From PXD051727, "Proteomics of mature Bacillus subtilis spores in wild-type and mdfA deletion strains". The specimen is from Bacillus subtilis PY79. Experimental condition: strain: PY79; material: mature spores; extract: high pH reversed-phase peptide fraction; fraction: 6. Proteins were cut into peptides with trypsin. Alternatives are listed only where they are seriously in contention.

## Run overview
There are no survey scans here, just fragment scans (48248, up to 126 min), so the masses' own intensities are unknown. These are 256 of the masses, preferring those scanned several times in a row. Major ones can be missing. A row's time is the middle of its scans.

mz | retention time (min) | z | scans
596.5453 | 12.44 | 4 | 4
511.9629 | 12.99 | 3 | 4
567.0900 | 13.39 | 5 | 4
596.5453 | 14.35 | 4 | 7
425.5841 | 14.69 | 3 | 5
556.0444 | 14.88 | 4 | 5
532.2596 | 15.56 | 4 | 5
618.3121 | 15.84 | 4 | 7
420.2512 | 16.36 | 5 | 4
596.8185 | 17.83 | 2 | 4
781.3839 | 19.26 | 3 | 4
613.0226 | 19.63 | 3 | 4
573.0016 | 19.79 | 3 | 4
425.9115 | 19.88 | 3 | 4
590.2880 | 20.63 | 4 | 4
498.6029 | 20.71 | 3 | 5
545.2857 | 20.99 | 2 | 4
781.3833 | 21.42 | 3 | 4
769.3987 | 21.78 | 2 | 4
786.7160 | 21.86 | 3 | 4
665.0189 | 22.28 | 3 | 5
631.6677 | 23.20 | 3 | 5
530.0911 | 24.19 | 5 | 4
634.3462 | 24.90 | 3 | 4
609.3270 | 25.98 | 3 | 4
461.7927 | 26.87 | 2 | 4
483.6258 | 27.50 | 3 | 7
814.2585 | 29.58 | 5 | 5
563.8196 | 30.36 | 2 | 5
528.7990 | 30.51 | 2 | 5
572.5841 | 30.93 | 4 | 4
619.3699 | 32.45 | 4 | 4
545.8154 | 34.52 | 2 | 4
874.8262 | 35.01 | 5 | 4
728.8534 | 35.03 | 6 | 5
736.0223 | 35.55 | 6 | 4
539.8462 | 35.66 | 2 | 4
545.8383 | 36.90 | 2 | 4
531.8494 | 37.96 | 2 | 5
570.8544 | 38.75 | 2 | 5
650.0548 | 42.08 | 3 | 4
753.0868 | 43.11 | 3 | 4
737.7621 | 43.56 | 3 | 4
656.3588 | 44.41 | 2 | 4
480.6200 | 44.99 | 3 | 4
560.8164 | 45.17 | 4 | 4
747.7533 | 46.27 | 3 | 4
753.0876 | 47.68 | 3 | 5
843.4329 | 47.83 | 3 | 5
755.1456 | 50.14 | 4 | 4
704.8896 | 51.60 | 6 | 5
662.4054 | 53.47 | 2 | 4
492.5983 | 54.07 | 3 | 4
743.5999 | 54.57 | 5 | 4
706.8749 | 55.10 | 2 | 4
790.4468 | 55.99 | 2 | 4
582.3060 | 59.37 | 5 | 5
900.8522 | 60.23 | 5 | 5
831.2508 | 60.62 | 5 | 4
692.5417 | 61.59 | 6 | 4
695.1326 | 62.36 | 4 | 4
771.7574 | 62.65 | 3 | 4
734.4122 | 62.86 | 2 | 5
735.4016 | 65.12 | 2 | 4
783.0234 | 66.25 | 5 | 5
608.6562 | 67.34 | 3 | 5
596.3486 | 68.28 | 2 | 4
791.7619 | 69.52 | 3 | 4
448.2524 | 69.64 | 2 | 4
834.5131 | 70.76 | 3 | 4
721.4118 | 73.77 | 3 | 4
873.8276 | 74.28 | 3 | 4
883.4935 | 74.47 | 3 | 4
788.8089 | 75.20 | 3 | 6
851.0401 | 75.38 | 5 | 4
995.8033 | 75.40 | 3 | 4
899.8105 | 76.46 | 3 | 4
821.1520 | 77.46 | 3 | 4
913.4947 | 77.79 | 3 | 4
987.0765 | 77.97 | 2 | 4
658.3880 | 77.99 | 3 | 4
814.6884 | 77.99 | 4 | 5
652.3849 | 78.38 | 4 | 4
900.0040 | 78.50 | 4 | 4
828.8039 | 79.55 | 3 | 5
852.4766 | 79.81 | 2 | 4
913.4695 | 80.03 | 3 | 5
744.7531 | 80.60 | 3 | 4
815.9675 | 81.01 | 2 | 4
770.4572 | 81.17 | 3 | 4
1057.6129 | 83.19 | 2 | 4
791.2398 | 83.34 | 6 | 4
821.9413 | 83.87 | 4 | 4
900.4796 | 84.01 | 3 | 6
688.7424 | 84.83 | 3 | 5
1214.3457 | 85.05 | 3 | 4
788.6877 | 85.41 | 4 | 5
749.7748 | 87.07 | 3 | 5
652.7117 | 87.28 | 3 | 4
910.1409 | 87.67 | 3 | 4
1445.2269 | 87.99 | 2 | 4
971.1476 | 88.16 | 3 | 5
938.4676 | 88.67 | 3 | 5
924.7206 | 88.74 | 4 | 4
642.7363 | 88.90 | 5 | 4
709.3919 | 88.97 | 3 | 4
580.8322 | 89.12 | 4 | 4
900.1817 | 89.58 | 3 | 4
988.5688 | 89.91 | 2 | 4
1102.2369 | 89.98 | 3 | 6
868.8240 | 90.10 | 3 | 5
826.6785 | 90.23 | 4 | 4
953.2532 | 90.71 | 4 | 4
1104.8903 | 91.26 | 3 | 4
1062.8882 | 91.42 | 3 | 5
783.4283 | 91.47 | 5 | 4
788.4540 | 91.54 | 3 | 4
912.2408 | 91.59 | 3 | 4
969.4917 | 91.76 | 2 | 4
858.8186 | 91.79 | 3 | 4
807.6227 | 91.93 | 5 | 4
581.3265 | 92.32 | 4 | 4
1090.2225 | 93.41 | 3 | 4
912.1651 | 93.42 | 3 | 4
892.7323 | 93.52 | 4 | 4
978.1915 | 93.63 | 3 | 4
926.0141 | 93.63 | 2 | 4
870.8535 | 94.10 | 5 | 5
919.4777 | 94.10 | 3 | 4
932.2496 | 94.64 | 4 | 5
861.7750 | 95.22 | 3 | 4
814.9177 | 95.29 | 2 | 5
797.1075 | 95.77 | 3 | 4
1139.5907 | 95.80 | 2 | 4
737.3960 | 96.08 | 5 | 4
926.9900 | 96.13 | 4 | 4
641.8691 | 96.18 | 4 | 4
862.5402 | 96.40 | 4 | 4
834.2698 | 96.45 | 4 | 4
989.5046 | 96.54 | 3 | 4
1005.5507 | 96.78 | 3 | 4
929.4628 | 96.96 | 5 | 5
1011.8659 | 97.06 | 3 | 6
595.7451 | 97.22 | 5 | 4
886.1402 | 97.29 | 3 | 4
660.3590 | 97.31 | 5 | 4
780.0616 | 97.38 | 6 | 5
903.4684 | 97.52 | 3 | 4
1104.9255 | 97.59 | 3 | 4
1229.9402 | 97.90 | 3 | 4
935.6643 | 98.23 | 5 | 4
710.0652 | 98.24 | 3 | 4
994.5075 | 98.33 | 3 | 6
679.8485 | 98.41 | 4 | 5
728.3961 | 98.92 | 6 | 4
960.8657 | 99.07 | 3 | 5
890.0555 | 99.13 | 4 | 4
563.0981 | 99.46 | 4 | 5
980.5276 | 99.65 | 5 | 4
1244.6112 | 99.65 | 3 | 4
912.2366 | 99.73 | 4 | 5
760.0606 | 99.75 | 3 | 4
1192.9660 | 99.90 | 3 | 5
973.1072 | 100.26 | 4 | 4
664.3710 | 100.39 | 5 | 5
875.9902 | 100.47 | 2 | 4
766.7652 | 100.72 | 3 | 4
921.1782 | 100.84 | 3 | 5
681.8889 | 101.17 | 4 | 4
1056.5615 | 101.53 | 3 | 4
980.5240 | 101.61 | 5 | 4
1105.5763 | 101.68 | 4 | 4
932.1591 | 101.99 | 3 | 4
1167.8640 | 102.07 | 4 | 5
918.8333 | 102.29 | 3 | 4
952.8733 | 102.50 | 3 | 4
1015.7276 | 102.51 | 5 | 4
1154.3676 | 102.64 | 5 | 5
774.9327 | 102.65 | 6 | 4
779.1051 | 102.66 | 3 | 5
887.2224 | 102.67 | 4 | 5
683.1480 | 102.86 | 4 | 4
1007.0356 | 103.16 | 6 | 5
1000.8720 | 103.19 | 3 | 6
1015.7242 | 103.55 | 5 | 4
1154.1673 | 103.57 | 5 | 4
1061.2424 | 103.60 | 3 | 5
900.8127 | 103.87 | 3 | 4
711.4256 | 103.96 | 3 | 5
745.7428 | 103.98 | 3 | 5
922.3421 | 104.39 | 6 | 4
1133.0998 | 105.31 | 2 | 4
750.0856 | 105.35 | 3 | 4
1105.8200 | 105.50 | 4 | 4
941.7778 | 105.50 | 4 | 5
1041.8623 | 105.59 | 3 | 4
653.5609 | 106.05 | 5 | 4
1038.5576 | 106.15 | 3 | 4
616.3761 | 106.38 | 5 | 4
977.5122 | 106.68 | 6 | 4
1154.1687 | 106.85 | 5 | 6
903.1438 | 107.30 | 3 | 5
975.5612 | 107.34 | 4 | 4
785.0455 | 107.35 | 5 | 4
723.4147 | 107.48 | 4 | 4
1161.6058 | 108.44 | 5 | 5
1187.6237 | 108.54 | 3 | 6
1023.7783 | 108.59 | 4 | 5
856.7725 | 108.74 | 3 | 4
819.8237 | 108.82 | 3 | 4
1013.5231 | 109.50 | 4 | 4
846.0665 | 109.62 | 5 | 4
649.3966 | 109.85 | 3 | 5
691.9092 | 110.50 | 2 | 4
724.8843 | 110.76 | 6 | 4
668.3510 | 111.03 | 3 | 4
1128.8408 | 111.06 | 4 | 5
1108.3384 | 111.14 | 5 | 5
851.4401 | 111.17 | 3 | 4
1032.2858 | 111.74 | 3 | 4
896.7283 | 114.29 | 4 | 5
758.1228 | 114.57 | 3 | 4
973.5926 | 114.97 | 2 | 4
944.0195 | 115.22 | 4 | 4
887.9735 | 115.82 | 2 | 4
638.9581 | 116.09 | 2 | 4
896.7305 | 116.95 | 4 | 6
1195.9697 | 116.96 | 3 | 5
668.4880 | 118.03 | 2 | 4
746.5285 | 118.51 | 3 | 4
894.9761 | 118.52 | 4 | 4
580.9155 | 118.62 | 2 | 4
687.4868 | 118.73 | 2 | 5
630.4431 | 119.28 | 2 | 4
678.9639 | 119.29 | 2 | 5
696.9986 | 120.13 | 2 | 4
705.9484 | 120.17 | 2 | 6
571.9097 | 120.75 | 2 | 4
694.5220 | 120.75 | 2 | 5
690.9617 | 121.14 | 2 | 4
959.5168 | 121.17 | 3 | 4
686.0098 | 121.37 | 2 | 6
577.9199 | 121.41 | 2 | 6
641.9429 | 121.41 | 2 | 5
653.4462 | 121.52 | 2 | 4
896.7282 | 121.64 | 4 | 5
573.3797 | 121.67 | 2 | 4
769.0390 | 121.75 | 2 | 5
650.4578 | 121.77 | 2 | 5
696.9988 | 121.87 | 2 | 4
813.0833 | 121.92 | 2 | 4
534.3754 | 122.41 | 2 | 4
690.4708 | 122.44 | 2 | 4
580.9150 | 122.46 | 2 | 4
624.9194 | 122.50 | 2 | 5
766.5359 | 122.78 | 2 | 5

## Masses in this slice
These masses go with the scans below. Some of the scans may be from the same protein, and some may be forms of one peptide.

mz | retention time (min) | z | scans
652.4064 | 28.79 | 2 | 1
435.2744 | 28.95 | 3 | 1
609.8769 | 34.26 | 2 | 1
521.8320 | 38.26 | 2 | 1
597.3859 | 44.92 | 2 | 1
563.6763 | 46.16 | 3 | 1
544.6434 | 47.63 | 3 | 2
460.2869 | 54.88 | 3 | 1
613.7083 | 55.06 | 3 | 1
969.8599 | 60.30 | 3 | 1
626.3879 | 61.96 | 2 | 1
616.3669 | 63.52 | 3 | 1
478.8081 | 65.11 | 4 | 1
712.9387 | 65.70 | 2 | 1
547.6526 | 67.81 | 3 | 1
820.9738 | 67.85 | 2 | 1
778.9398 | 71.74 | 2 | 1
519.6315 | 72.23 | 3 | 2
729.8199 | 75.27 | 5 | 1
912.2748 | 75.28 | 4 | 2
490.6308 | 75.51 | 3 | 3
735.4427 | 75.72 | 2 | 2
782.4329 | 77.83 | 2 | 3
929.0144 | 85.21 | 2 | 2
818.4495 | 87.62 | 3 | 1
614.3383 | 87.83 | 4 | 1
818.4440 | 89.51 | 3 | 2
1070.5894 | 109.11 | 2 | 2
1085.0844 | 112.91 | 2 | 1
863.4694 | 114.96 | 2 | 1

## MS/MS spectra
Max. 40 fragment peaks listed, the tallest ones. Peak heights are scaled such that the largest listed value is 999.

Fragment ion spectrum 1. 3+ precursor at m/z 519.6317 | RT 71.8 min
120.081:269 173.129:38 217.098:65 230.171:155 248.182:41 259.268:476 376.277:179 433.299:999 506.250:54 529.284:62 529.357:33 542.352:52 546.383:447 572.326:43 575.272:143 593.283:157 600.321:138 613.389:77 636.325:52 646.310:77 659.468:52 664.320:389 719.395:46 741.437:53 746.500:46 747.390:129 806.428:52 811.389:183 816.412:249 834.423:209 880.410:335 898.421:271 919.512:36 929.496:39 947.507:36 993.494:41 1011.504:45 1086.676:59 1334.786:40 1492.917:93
Annotation: 120.081 immonium F, 230.171 cleaved tag, 376.277 y1, 433.299 y2, 506.250 b2, 529.284 b3-CH4SO, 529.357 y3-NH3, 546.383 y3, 575.272 b3-H2O, 593.283 b3, 600.321 b4-CH4SO, 636.325 a4, 646.310 b4-H2O, 659.468 y4, 664.320 b4, 746.500 y5, 747.390 b5-CH4SO, 811.389 b5, 834.423 b6-CH4SO, 880.410 b6-H2O, 898.421 b6, 947.507 b7-CH4SO, 993.494 b7-H2O, 1011.504 b7
Interpretation: (tmt)-M(ox)ESAFSLLGK(tmt) (confident, 99%)

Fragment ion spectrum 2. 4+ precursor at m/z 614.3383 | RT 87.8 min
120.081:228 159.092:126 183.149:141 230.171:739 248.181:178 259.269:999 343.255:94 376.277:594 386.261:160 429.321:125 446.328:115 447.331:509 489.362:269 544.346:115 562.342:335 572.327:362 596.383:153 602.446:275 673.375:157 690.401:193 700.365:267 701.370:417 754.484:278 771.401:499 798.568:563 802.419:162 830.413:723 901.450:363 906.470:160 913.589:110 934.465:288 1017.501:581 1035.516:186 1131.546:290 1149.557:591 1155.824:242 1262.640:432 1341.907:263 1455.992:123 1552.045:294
Annotation: 120.081 immonium F, 230.171 cleaved tag, 376.277 y1, 562.342 y3, 673.375 y4-NH3, 690.401 y4, 700.365 b4, 701.370 b4 iso1, 771.401 b5, 906.470 a6, 934.465 b6, 1017.501 b7-H2O, 1035.516 b7, 1131.546 b8-H2O, 1149.557 b8, 1262.640 b9
Interpretation: (tmt)-AHFDAYTNLIFQIQGEK(tmt) selected as M+1 (confident, 98%)

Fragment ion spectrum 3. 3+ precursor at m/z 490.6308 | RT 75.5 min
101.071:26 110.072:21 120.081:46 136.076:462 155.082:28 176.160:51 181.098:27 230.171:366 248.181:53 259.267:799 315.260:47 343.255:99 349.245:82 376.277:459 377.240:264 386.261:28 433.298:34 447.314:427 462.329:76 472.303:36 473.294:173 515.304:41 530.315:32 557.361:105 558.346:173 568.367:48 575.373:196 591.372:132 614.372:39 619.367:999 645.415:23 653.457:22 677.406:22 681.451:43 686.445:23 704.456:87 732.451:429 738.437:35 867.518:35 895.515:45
Annotation: 101.071 immonium Q, 120.081 immonium F, 136.076 immonium Y, 230.171 cleaved tag, 349.245 a1, 376.277 y1, 377.240 b1, 447.314 y2, 462.329 a2, 557.361 y3-H2O, 558.346 y3-NH3, 575.373 y3, 591.372 a3, 619.367 b3, 704.456 a4, 732.451 b4, 738.437 y4, 867.518 a5, 895.515 b5
Interpretation: (tmt)-FLELYQAK(tmt) (confident, 99%)

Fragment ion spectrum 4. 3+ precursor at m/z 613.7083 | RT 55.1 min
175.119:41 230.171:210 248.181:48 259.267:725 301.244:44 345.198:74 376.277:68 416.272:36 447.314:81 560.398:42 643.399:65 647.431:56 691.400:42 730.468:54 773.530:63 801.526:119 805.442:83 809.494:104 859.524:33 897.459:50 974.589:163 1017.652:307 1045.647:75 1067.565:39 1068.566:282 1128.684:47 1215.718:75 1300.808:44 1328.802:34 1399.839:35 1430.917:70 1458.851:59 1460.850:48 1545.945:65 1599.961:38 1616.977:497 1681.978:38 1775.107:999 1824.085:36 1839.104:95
Annotation: 230.171 cleaved tag, 345.198 b1, 376.277 y1, 416.272 a2, 447.314 y2, 560.398 y3, 647.431 y4, 730.468 y5-CH4SO, 773.530 a3, 801.526 b3, 974.589 y7-CH4SO, 1017.652 a5, 1045.647 b5, 1128.684 b6-CH4SO, 1215.718 b7-CH4SO, 1328.802 b8-CH4SO, 1399.839 b9-CH4SO, 1430.917 y9-CH4SO, 1839.104 p
Interpretation: (tmt)-DVK(tmt)PFM(ox)SIAK(tmt) (fairly confident, 90%)

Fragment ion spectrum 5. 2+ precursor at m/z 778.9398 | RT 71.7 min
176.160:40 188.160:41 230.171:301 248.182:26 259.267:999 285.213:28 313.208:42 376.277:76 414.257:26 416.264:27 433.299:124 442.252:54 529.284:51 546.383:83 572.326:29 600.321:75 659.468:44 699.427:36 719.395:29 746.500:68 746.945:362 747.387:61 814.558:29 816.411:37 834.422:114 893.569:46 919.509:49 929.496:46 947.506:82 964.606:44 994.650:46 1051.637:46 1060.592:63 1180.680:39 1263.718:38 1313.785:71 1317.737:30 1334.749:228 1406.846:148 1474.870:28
The same neutral mass as scan 1, at another charge and at about the same time. Recurring here: scan 1's y1, y2, y3, y4 and y5.
Annotation: 230.171 cleaved tag, 376.277 y1, 433.299 y2, 442.252 b2-CH4SO, 529.284 b3-CH4SO, 546.383 y3, 600.321 b4-CH4SO, 659.468 y4, 746.500 y5, 746.945 p-CH4SO++, 747.387 b5-CH4SO, 834.422 b6-CH4SO, 893.569 y6, 947.506 b7-CH4SO, 964.606 y7, 1051.637 y8, 1060.592 b8-CH4SO, 1180.680 y9
Interpretation: (tmt)-M(ox)ESAFSLLGK(tmt) (confident, 99%)

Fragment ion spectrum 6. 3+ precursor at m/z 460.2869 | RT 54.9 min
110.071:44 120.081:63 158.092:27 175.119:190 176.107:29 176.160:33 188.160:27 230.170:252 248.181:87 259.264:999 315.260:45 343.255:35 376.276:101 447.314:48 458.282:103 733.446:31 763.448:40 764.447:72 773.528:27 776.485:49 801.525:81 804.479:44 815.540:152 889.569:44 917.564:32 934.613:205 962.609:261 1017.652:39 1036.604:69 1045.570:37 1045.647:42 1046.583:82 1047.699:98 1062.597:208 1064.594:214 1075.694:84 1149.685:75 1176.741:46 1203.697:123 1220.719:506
Annotation: 120.081 immonium F, 158.092 y1-NH3, 175.119 y1, 230.170 cleaved tag, 315.260 a1, 343.255 b1, 458.282 b2, 733.446 int DK(tmt)FI, 815.540 b3, 934.613 a4, 962.609 b4, 1036.604 y6, 1047.699 a5, 1075.694 b5
Interpretation: (tmt)-IDK(tmt)FIER (confident, 99%)

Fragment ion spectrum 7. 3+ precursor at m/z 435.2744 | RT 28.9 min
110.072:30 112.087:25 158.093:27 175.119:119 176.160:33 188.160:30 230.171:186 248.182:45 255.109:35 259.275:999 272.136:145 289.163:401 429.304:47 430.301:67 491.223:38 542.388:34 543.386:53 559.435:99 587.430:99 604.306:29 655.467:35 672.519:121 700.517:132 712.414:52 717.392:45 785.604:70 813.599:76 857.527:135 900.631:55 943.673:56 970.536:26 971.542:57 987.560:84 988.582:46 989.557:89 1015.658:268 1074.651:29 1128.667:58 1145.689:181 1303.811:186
Annotation: 112.087 immonium R-NH3, 158.093 y1-NH3, 175.119 y1, 230.171 cleaved tag, 272.136 y2-NH3, 289.163 y2, 491.223 y4, 559.435 a1, 587.430 b1, 604.306 y5, 672.519 a2, 700.517 b2, 717.392 y6, 785.604 a3, 813.599 b3, 900.631 b4, 1015.658 b5, 1303.811 p
Interpretation: (tmt)-K(tmt)LISDNR (confident, 99%)

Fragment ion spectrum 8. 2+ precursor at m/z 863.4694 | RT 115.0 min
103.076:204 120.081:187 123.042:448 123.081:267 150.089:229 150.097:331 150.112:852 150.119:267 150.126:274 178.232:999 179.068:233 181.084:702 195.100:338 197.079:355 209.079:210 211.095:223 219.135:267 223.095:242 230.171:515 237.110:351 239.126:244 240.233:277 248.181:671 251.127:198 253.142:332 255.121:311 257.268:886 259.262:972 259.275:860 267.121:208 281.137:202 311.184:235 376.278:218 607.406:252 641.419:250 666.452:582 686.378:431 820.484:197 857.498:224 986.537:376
Annotation: -
Interpretation: no reliable match

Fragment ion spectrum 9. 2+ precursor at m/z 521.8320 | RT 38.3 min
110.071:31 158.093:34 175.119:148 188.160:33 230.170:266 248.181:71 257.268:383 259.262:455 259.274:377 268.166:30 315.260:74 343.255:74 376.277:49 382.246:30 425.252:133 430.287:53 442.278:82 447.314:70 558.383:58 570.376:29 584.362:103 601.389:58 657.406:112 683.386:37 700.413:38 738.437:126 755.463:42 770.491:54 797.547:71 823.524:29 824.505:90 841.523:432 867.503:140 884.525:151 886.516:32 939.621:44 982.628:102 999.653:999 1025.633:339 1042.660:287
Annotation: 158.093 y1-NH3, 175.119 y1, 230.170 cleaved tag, 315.260 a1, 343.255 b1, 570.376 b3, 683.386 y6-NH3, 700.413 y6, 738.437 b5-NH3, 755.463 b5, 1042.660 p
Interpretation: (tmt)-LINQGLR (tentative, 40%)

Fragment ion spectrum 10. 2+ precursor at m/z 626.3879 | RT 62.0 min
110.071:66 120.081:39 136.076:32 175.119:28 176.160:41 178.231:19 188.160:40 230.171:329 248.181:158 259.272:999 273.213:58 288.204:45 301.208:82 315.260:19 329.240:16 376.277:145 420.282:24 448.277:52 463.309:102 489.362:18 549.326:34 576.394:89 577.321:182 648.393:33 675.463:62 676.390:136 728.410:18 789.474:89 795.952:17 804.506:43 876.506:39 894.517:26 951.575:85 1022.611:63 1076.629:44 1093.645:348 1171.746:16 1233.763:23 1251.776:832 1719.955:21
Annotation: 120.081 immonium F, 230.171 cleaved tag, 273.213 a1, 301.208 b1, 376.277 y1, 420.282 a2, 448.277 b2, 463.309 y2, 549.326 a3, 576.394 y3, 577.321 b3, 648.393 a4, 675.463 y4, 676.390 b4, 789.474 b5, 804.506 y5, 876.506 b6, 951.575 y6, 1251.776 p
Interpretation: (tmt)-AFEVLSK(tmt) (confident, 99%)

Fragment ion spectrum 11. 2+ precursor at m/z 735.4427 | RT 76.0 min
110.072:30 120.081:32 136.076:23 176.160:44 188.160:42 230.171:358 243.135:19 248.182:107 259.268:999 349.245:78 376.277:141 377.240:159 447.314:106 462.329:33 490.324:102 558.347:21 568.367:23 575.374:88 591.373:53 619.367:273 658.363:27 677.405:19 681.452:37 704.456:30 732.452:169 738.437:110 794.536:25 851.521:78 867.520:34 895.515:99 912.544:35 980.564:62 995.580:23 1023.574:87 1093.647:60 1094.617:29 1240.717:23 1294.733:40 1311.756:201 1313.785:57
Same neutral mass as scan 3, in a different charge state and at about the same time. The peaks in common include scan 3's b1, b3, b4, b5, y1, y2, y3 and y4.
Annotation: 120.081 immonium F, 136.076 immonium Y, 230.171 cleaved tag, 243.135 int LE, 349.245 a1, 376.277 y1, 377.240 b1, 447.314 y2, 462.329 a2, 490.324 b2, 558.347 y3-NH3, 575.374 y3, 591.373 a3, 619.367 b3, 704.456 a4, 732.452 b4, 738.437 y4, 851.521 y5, 867.520 a5, 895.515 b5, 980.564 y6, 995.580 a6, 1023.574 b6, 1093.647 y7, 1094.617 b7
Interpretation: (tmt)-FLELYQAK(tmt) (confident, 99%)

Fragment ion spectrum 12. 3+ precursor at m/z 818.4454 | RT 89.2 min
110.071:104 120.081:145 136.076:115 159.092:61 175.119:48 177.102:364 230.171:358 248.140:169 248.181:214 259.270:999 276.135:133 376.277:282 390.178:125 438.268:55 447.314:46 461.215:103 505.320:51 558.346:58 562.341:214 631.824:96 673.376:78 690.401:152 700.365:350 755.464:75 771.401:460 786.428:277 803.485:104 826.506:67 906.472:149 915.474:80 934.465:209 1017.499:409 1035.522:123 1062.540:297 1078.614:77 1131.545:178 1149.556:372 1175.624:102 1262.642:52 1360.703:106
Annotation: 110.071 immonium H, 120.081 immonium F, 136.076 immonium Y, 230.171 cleaved tag, 248.140 int FQ-CO, 276.135 int FQ, 376.277 y1, 438.268 b2, 505.320 y2, 562.341 y3, 631.824 b9++, 673.376 y4-NH3, 690.401 y4, 700.365 b4, 771.401 b5, 803.485 y5, 906.472 a6, 934.465 b6, 1017.499 b7-H2O, 1035.522 b7, 1078.614 y7, 1131.545 b8-H2O, 1149.556 b8, 1262.642 b9
Interpretation: (tmt)-AHFDAYTNLIFQIQGEK(tmt) (confident, 99%)

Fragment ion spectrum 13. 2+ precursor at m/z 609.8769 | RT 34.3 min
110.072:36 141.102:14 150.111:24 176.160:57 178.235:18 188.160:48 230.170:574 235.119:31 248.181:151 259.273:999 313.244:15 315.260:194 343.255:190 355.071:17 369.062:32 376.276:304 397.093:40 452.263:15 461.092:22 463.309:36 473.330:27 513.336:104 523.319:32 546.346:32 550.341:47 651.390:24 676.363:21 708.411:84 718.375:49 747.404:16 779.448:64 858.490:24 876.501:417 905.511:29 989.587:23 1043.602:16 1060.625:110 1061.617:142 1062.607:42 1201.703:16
Annotation: 230.170 cleaved tag, 315.260 a1, 343.255 b1, 376.276 y1, 463.309 y2, 550.341 y3, 651.390 y4, 708.411 y5, 779.448 y6, 858.490 y7-H2O, 876.501 y7
Interpretation: (tmt)-LPAGTSSK(tmt) (confident, 99%)

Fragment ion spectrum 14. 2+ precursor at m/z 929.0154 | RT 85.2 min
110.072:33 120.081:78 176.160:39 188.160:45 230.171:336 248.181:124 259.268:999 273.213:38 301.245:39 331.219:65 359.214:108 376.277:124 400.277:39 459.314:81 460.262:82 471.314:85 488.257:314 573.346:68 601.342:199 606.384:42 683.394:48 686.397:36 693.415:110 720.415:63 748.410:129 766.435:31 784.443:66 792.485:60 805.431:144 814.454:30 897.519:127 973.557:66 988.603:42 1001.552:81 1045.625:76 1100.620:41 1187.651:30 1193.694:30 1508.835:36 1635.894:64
Annotation: 120.081 immonium F, 230.171 cleaved tag, 331.219 a1, 359.214 b1, 376.277 y1, 459.314 y2-CH4SO, 460.262 a2, 488.257 b2, 573.346 a3, 601.342 b3, 606.384 y3-CH4SO, 693.415 y4-CH4SO, 720.415 a4, 748.410 b4, 792.485 y5-CH4SO, 805.431 b5, 973.557 a7, 988.603 y7-CH4SO, 1001.552 b7, 1045.625 y8-CH4SO, 1100.620 b8, 1187.651 b9
Interpretation: (tmt)-EELFGPVVSFM(ox)K(tmt) (confident, 99%)

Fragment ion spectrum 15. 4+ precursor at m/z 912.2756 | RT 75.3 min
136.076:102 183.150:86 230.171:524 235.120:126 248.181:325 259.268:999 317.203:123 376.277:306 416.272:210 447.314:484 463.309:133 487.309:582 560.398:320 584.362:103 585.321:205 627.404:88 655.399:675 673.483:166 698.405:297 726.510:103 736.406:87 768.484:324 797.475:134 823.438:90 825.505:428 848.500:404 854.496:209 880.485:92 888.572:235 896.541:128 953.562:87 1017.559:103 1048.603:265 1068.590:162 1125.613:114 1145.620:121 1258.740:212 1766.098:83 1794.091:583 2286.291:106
Annotation: 230.171 cleaved tag, 235.120 int PH, 317.203 b1, 376.277 y1, 416.272 b2, 447.314 y2, 487.309 b3, 560.398 y3, 584.362 b4, 627.404 a5, 655.399 b5, 673.483 y4, 736.406 y12-NH3++, 768.484 b6, 825.505 b7, 888.572 y7, 896.541 b8, 953.562 b9, 1048.603 y8, 1068.590 b10, 1125.613 b11, 1258.740 y10, 1766.098 a15, 1794.091 b15, 2286.291 b19
Interpretation: (tmt)-SVAPALGAGN(deam)GVVLK(tmt)PHEETPIC(cam)GGTLIAK(tmt) selected as M+1 (fairly confident, 90%)

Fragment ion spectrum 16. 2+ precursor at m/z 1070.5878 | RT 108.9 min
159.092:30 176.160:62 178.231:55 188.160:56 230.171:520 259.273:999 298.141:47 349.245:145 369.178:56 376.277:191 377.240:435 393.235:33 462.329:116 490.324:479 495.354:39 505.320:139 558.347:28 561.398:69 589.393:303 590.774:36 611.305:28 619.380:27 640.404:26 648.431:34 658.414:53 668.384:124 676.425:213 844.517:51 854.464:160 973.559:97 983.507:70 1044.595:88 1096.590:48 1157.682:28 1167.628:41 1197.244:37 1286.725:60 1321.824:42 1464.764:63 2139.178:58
Annotation: 159.092 immonium W, 230.171 cleaved tag, 298.141 int PAE, 349.245 a1, 369.178 int PAEA, 376.277 y1, 377.240 b1, 462.329 a2, 490.324 b2, 505.320 y2, 561.398 a3, 589.393 b3, 611.305 int PAEALE, 648.431 a4, 658.414 b4-H2O, 668.384 y3, 676.425 b4, 844.517 b6, 854.464 y4, 973.559 b7, 983.507 y5, 1044.595 b8, 1096.590 y6, 1157.682 b9, 1167.628 y7, 1286.725 b10, 1464.764 y10
Interpretation: (tmt)-FLVSPAEALEWYEK(tmt) (confident, 99%)

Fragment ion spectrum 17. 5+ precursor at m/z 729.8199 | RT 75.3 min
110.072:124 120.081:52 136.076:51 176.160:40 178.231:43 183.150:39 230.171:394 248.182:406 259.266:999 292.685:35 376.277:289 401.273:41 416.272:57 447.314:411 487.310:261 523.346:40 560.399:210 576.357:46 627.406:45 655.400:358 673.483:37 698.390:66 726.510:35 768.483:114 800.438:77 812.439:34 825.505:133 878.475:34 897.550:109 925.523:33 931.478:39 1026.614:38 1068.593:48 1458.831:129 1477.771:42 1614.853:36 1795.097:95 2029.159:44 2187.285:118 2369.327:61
Annotation: 110.072 immonium H, 230.171 cleaved tag, 376.277 y1, 416.272 b2, 447.314 y2, 487.310 b3, 560.399 y3, 627.406 a5, 655.400 b5, 673.483 y4, 768.483 b6, 800.438 y13-H2O++, 825.505 b7, 897.550 b15++, 1068.593 b10, 2369.327 b20-H2O
Interpretation: (tmt)-SVAPALGAGN(deam)GVVLK(tmt)PHEETPIC(cam)GGTLIAK(tmt) (fairly confident, 85%)

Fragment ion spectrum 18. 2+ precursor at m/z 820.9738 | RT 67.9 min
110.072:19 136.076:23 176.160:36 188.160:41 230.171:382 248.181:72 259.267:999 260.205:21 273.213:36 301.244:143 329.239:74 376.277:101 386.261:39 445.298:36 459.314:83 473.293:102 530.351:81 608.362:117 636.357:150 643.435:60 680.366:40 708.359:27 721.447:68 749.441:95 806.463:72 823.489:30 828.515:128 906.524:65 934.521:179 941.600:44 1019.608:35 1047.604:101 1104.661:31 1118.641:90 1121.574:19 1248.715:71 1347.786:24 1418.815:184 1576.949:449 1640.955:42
Annotation: 136.076 immonium Y, 230.171 cleaved tag, 301.244 a1, 329.239 b1, 376.277 y1, 386.261 b2, 445.298 a3, 459.314 y2-CH4SO, 473.293 b3, 530.351 y3-CH4SO, 608.362 a4, 636.357 b4, 643.435 y4-CH4SO, 721.447 a5, 749.441 b5, 806.463 b6, 828.515 y6-CH4SO, 906.524 a7, 934.521 b7, 941.600 y7-CH4SO, 1019.608 a8, 1047.604 b8, 1104.661 y8-CH4SO, 1118.641 b9, 1248.715 y10-CH4SO, 1640.955 p
Interpretation: (tmt)-VGSYIGQLAM(ox)K(tmt) (confident, 99%)

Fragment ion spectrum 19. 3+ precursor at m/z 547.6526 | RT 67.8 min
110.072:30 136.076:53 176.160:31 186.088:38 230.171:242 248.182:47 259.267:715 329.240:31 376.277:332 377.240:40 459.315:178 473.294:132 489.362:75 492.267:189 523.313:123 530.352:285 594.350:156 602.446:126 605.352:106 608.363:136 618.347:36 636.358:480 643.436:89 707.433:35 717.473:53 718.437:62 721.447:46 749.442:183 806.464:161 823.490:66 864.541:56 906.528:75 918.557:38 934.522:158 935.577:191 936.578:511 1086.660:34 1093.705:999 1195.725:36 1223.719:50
Same neutral mass as scan 18, in a different charge state and at about the same time. Recurring here: scan 18's b1, b3, b4, b5, b6, b7 and y1.
Annotation: 136.076 immonium Y, 230.171 cleaved tag, 329.240 b1, 376.277 y1, 459.315 y2-CH4SO, 473.294 b3, 523.313 y2, 530.352 y3-CH4SO, 594.350 y3, 608.363 a4, 618.347 b4-H2O, 636.358 b4, 643.436 y4-CH4SO, 707.433 y4, 721.447 a5, 749.442 b5, 806.464 b6, 906.528 a7, 934.522 b7
Interpretation: (tmt)-VGSYIGQLAM(ox)K(tmt) (confident, 99%)

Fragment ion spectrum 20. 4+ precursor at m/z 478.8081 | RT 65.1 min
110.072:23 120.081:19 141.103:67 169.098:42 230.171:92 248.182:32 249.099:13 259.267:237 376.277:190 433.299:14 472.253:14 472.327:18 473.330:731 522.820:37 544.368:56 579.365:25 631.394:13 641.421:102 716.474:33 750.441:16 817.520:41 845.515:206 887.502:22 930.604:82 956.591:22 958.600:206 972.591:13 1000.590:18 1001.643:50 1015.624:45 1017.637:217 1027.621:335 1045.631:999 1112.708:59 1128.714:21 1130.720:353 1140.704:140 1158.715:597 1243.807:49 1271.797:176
Annotation: 141.103 int PA-CO, 169.098 int PA, 230.171 cleaved tag, 376.277 y1, 473.330 y2, 544.368 y3, 641.421 y4, 716.474 b2, 817.520 a3, 845.515 b3, 930.604 a4, 958.600 b4, 1017.637 a5, 1027.621 b5-H2O, 1045.631 b5, 1130.720 a6, 1140.704 b6-H2O, 1158.715 b6, 1243.807 a7, 1271.797 b7
Interpretation: (tmt)-K(tmt)EELSLLPAPK(tmt) (confident, 99%)

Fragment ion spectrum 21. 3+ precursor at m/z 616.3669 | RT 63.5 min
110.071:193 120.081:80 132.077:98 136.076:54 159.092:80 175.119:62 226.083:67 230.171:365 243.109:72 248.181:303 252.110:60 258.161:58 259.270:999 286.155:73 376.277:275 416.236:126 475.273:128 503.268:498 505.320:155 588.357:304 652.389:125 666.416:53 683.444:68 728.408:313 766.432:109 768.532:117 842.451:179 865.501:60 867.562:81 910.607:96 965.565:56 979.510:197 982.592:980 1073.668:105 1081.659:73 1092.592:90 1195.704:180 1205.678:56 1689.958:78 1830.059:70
Annotation: 120.081 immonium F, 230.171 cleaved tag, 376.277 y1, 505.320 y2, 652.389 y3, 666.416 b4-NH3, 683.444 b4, 766.432 y4, 865.501 y5, 867.562 b6, 965.565 b7-NH3, 982.592 b7, 1081.659 b8, 1195.704 b9
Interpretation: (tmt)-RPISIADVNFEK(tmt) (confident, 99%)

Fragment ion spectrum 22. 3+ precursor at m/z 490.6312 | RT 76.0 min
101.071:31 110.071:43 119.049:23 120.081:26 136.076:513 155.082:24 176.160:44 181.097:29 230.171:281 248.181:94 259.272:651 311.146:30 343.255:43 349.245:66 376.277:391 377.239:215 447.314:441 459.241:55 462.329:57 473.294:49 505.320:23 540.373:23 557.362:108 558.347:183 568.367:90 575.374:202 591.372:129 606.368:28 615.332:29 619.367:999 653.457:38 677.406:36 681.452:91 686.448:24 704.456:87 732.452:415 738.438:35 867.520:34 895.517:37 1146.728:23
The same neutral mass as scan 11, at another charge and at about the same time. Shared peaks include that scan's b1, b3, b4, b5, y1, y2, y3 and y4.
Annotation: 101.071 immonium Q, 120.081 immonium F, 136.076 immonium Y, 230.171 cleaved tag, 349.245 a1, 376.277 y1, 377.239 b1, 447.314 y2, 462.329 a2, 557.362 y3-H2O, 558.347 y3-NH3, 575.374 y3, 591.372 a3, 619.367 b3, 704.456 a4, 732.452 b4, 738.438 y4, 867.520 a5, 895.517 b5
Interpretation: (tmt)-FLELYQAK(tmt) (confident, 99%)

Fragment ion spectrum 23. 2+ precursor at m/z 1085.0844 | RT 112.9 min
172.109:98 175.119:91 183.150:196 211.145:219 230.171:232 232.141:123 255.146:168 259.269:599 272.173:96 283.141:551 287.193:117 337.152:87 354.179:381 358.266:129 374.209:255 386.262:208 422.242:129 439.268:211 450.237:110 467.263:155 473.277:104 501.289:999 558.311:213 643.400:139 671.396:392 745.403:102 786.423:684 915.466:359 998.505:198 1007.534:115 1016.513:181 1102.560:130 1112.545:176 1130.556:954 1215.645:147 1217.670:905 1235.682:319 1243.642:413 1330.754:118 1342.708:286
Annotation: 175.119 y1, 230.171 cleaved tag, 287.193 b1, 643.400 a5, 671.396 b5, 915.466 b7-H2O, 1217.670 y10-H2O, 1235.682 y10
Interpretation: (tmt)-GAALEFDFTDLFIPQVR selected as M+1 (tentative, 50%)

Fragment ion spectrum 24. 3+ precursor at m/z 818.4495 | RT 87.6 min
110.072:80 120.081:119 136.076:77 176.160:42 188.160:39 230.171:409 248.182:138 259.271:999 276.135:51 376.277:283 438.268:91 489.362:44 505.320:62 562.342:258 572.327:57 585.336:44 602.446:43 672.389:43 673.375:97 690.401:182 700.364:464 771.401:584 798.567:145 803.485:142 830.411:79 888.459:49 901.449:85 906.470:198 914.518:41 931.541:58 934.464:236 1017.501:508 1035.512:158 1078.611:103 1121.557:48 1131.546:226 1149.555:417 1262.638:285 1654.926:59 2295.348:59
The same precursor as scan 12, but 2 min earlier. Recurring here: that scan's b8, b9, y1, y2, y3, y4, y5 and y7.
Annotation: 110.072 immonium H, 120.081 immonium F, 136.076 immonium Y, 230.171 cleaved tag, 276.135 int FQ, 376.277 y1, 438.268 b2, 505.320 y2, 562.342 y3, 585.336 b3, 672.389 y4-H2O, 673.375 y4-NH3, 690.401 y4, 700.364 b4, 771.401 b5, 803.485 y5, 906.470 a6, 914.518 y6-NH3, 931.541 y6, 934.464 b6, 1017.501 b7-H2O, 1035.512 b7, 1078.611 y7, 1121.557 a8, 1131.546 b8-H2O, 1149.555 b8, 1262.638 b9
Interpretation: (tmt)-AHFDAYTNLIFQIQGEK(tmt) (confident, 99%)
Further peaks fit a co-eluting peptide: (tmt)-INDEEAPLWK(tmt)PVLIK(tmt), charge 3, m/z 818.17; its peaks: 489.362 y2, 572.327 b3, 602.446 y3, 798.567 y5, 830.411 b5, 901.449 b6, 1654.926 b10

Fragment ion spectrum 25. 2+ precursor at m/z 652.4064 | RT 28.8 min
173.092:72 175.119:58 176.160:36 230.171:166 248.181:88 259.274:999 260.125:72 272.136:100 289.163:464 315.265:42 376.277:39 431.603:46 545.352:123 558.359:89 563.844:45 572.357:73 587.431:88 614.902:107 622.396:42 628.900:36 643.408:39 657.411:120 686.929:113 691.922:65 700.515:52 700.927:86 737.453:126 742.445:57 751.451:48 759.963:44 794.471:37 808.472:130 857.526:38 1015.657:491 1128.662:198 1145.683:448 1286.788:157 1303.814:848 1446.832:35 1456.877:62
The same neutral mass as scan 7, at another charge and at about the same time. The peaks in common include that scan's b1, b2, b5, y1 and y2.
Annotation: 175.119 y1, 230.171 cleaved tag, 272.136 y2-NH3, 289.163 y2, 587.431 b1, 643.408 p-H2O++, 700.515 b2, 1015.657 b5, 1303.814 p
Interpretation: (tmt)-K(tmt)LISDNR (confident, 99%)

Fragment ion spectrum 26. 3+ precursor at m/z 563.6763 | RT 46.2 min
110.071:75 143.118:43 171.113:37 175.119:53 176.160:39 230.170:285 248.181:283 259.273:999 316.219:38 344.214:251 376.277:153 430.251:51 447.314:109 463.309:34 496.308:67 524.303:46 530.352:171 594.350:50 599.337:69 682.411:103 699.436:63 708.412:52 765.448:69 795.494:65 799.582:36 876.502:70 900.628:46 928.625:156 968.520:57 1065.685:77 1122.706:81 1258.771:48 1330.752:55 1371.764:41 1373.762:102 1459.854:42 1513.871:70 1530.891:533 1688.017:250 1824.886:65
Annotation: 230.170 cleaved tag, 376.277 y1, 430.251 b2, 463.309 y2, 682.411 b4-NH3, 699.436 b4, 708.412 y5, 795.494 b5-NH3, 876.502 y7, 1258.771 y10, 1688.017 p
Interpretation: (tmt)-AELRLPAGTSSK(tmt) selected as M+1 (fairly confident, 90%)

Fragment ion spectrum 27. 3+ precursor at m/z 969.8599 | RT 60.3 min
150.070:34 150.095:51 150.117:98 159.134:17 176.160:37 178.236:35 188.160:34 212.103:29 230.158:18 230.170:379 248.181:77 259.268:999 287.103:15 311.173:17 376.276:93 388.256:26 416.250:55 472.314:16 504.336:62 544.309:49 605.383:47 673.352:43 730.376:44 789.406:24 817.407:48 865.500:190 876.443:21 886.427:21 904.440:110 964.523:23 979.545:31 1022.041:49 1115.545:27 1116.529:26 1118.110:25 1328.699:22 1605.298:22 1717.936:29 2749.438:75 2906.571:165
Annotation: 230.170 cleaved tag, 311.173 int PNV, 376.276 y1, 388.256 a1, 416.250 b1, 504.336 y2, 544.309 b2, 605.383 y3, 673.352 b3, 730.376 b4, 789.406 a5, 817.407 b5, 865.500 y5, 876.443 a6, 886.427 b6-H2O, 904.440 b6, 964.523 b13++, 979.545 y6, 1115.545 b8, 2906.571 p
Interpretation: (tmt)-WQEGSSPNVLENK(tmt)NPYTQK(tmt) selected as M+1 (fairly confident, 85%)

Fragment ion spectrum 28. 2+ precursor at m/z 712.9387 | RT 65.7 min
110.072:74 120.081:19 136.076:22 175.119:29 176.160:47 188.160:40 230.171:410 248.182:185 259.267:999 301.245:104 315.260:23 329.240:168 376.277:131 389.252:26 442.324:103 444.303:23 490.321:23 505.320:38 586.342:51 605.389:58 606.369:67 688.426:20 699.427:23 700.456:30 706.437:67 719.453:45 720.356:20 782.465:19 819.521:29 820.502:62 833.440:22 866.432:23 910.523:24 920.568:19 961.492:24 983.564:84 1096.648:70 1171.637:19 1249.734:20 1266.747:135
Annotation: 136.076 immonium Y, 230.171 cleaved tag, 301.245 a1, 329.240 b1, 376.277 y1, 442.324 b2, 505.320 y2, 605.389 b3, 606.369 y3, 688.426 b4-H2O, 706.437 b4, 719.453 y4, 819.521 b5, 820.502 y5, 920.568 b6, 983.564 y6, 1096.648 y7
Interpretation: (tmt)-VIYTLTEK(tmt) (confident, 99%)

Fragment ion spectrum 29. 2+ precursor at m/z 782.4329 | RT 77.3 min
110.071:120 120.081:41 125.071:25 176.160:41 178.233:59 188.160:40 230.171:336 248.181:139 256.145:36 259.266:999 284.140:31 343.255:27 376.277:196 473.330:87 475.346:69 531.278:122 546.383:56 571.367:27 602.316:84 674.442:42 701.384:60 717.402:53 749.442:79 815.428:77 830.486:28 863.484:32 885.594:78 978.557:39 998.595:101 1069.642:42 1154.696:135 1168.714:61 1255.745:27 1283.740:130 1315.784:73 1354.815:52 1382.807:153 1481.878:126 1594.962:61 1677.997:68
Annotation: 120.081 immonium F, 230.171 cleaved tag, 376.277 y1, 531.278 b2, 602.316 b3, 701.384 b4, 749.442 y4, 815.428 b5, 863.484 y5
Interpretation: (tmt)-WDAVNPFEK(tmt) (confident, 99%)
Further peaks fit a co-eluting peptide: (tmt)-ANLK(tmt)PGDEVVITYM(ox)EHHANIIPWQQAVK(tmt), charge 5, m/z 781.83; its peaks: 475.346 y2, 546.383 y3, 674.442 y4, 885.594 b4, 1154.696 b7, 1283.740 b8, 1382.807 b9, 1481.878 b10, 1594.962 b11

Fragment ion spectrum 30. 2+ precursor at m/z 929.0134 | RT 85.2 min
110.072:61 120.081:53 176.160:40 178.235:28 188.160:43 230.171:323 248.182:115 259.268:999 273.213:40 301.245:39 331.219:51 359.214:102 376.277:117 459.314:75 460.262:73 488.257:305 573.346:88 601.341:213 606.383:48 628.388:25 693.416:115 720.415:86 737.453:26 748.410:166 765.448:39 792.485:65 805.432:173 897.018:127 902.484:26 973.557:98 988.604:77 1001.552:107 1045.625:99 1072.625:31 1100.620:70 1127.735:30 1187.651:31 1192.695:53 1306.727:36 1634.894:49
The same precursor as scan 14 and at about the same time. The peaks in common include that scan's b2, b3, b4, b5, b7, b8, b9 and y1.
Annotation: 120.081 immonium F, 230.171 cleaved tag, 331.219 a1, 359.214 b1, 376.277 y1, 459.314 y2-CH4SO, 460.262 a2, 488.257 b2, 573.346 a3, 601.341 b3, 606.383 y3-CH4SO, 693.416 y4-CH4SO, 720.415 a4, 748.410 b4, 792.485 y5-CH4SO, 805.432 b5, 897.018 p-CH4SO++, 902.484 b6, 973.557 a7, 988.604 y7-CH4SO, 1001.552 b7, 1045.625 y8-CH4SO, 1072.625 a8, 1100.620 b8, 1187.651 b9, 1192.695 y9-CH4SO
Interpretation: (tmt)-EELFGPVVSFM(ox)K(tmt) (confident, 99%)

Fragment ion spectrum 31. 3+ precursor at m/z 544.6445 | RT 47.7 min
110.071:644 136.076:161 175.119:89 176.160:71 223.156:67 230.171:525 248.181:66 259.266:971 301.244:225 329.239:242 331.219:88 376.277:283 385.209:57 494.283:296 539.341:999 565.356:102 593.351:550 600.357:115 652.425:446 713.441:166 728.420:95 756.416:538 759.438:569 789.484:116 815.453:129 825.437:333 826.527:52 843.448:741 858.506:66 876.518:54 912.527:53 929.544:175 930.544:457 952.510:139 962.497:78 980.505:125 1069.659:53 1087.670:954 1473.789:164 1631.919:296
Annotation: 110.071 immonium H, 136.076 immonium Y, 230.171 cleaved tag, 331.219 b1, 376.277 y1, 494.283 b2, 539.341 y2, 565.356 a3, 593.351 b3, 652.425 y3, 728.420 a4, 756.416 b4, 789.484 y4, 815.453 a5, 825.437 b5-H2O, 843.448 b5, 858.506 y5-H2O, 876.518 y5, 952.510 a6, 962.497 b6-H2O, 980.505 b6, 1631.919 p
Interpretation: (tmt)-TYVYSHIYK(tmt) (confident, 99%)

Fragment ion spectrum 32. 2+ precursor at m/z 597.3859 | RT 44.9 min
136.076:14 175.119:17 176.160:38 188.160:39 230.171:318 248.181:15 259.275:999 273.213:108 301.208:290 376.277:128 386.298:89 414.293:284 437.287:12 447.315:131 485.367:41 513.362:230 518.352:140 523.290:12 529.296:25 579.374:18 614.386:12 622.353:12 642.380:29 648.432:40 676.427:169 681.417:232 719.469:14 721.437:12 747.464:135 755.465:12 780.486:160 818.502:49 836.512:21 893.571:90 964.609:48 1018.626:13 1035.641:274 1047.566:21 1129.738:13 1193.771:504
Annotation: 136.076 immonium Y, 230.171 cleaved tag, 273.213 a1, 301.208 b1, 376.277 y1, 386.298 a2, 414.293 b2, 447.315 y2, 485.367 a3, 513.362 b3, 518.352 y3, 648.432 a4, 676.427 b4, 681.417 y4, 719.469 a5, 747.464 b5, 780.486 y5, 818.502 b6, 893.571 y6, 1193.771 p
Interpretation: (tmt)-AIVYAAK(tmt) (fairly confident, 95%)

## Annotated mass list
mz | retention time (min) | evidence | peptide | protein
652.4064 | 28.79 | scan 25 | (tmt)-K(tmt)LISDNR | yxbC
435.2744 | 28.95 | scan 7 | (tmt)-K(tmt)LISDNR | yxbC
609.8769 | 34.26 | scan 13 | (tmt)-LPAGTSSK(tmt) | yxbC
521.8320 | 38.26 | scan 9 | (tmt)-LINQGLR (only a guess) | yeeB, if the peptide is right
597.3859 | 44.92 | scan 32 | (tmt)-AIVYAAK(tmt) | yxbC
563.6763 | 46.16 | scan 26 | (tmt)-AELRLPAGTSSK(tmt) selected as M+1 | yxbC
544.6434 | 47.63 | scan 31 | (tmt)-TYVYSHIYK(tmt) | yhcA
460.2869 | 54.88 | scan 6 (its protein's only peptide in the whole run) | (tmt)-IDK(tmt)FIER | yxkF (rests on one peptide)
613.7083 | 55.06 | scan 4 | (tmt)-DVK(tmt)PFM(ox)SIAK(tmt) | yfmT
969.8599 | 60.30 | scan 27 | (tmt)-WQEGSSPNVLENK(tmt)NPYTQK(tmt) selected as M+1 | yfmT
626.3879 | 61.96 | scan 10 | (tmt)-AFEVLSK(tmt) | yeeB
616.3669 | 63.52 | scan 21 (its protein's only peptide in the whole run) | (tmt)-RPISIADVNFEK(tmt) | pyrK (rests on one peptide)
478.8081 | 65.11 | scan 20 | (tmt)-K(tmt)EELSLLPAPK(tmt) | yhcA
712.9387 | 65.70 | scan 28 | (tmt)-VIYTLTEK(tmt) | yodB
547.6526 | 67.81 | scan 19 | (tmt)-VGSYIGQLAM(ox)K(tmt) | yfmT
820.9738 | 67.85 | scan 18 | (tmt)-VGSYIGQLAM(ox)K(tmt) | yfmT
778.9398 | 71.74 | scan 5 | (tmt)-M(ox)ESAFSLLGK(tmt) | yodB
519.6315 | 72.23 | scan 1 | (tmt)-M(ox)ESAFSLLGK(tmt) | yodB
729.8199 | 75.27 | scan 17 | (tmt)-SVAPALGAGN(deam)GVVLK(tmt)PHEETPIC(cam)GGTLIAK(tmt) | yfmT
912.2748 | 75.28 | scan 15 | (tmt)-SVAPALGAGN(deam)GVVLK(tmt)PHEETPIC(cam)GGTLIAK(tmt) selected as M+1 | yfmT
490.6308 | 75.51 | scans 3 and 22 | (tmt)-FLELYQAK(tmt) | yfmT
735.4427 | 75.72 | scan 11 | (tmt)-FLELYQAK(tmt) | yfmT
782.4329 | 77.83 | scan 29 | (tmt)-WDAVNPFEK(tmt) | yfmT
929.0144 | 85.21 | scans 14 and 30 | (tmt)-EELFGPVVSFM(ox)K(tmt) | yfmT
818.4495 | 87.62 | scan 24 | (tmt)-AHFDAYTNLIFQIQGEK(tmt) | yxbC
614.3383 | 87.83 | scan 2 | (tmt)-AHFDAYTNLIFQIQGEK(tmt) selected as M+1 | yxbC
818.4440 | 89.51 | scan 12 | (tmt)-AHFDAYTNLIFQIQGEK(tmt) | yxbC
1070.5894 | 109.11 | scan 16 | (tmt)-FLVSPAEALEWYEK(tmt) | yxbC
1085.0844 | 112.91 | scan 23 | (tmt)-GAALEFDFTDLFIPQVR selected as M+1 (only a guess) | yxbC, if the peptide is right
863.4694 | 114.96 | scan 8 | unknown | -

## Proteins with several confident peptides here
- Scans 1, 5 and 28: 2 peptides of HTH-type transcriptional regulator YodB (yodB, O34844). These scans cover residues 9-18 and 75-82 of its 112 residues.
- Scans 2, 7, 12, 13, 16, 24, 25, 26 and 32: 6 peptides of Uncharacterized protein YxbC (yxbC, P46327). These scans cover residues 81-94, 119-137, 144-160 and 255-261 of its 330 residues. Scan 23 may belong here too.
- Scans 3, 4, 11, 14, 15, 17, 18, 19, 22, 27, 29 and 30: 7 peptides of Benzaldehyde dehydrogenase YfmT (yfmT, O06478). These scans cover residues 16-34, 61-69, 163-192, 235-245, 303-310 and 370-391 of its 485 residues.
- Scans 20 and 31: 2 peptides of Uncharacterized MFS-type transporter YhcA (yhcA, P54585). These scans cover residues 464-472 and 517-527 of its 532 residues.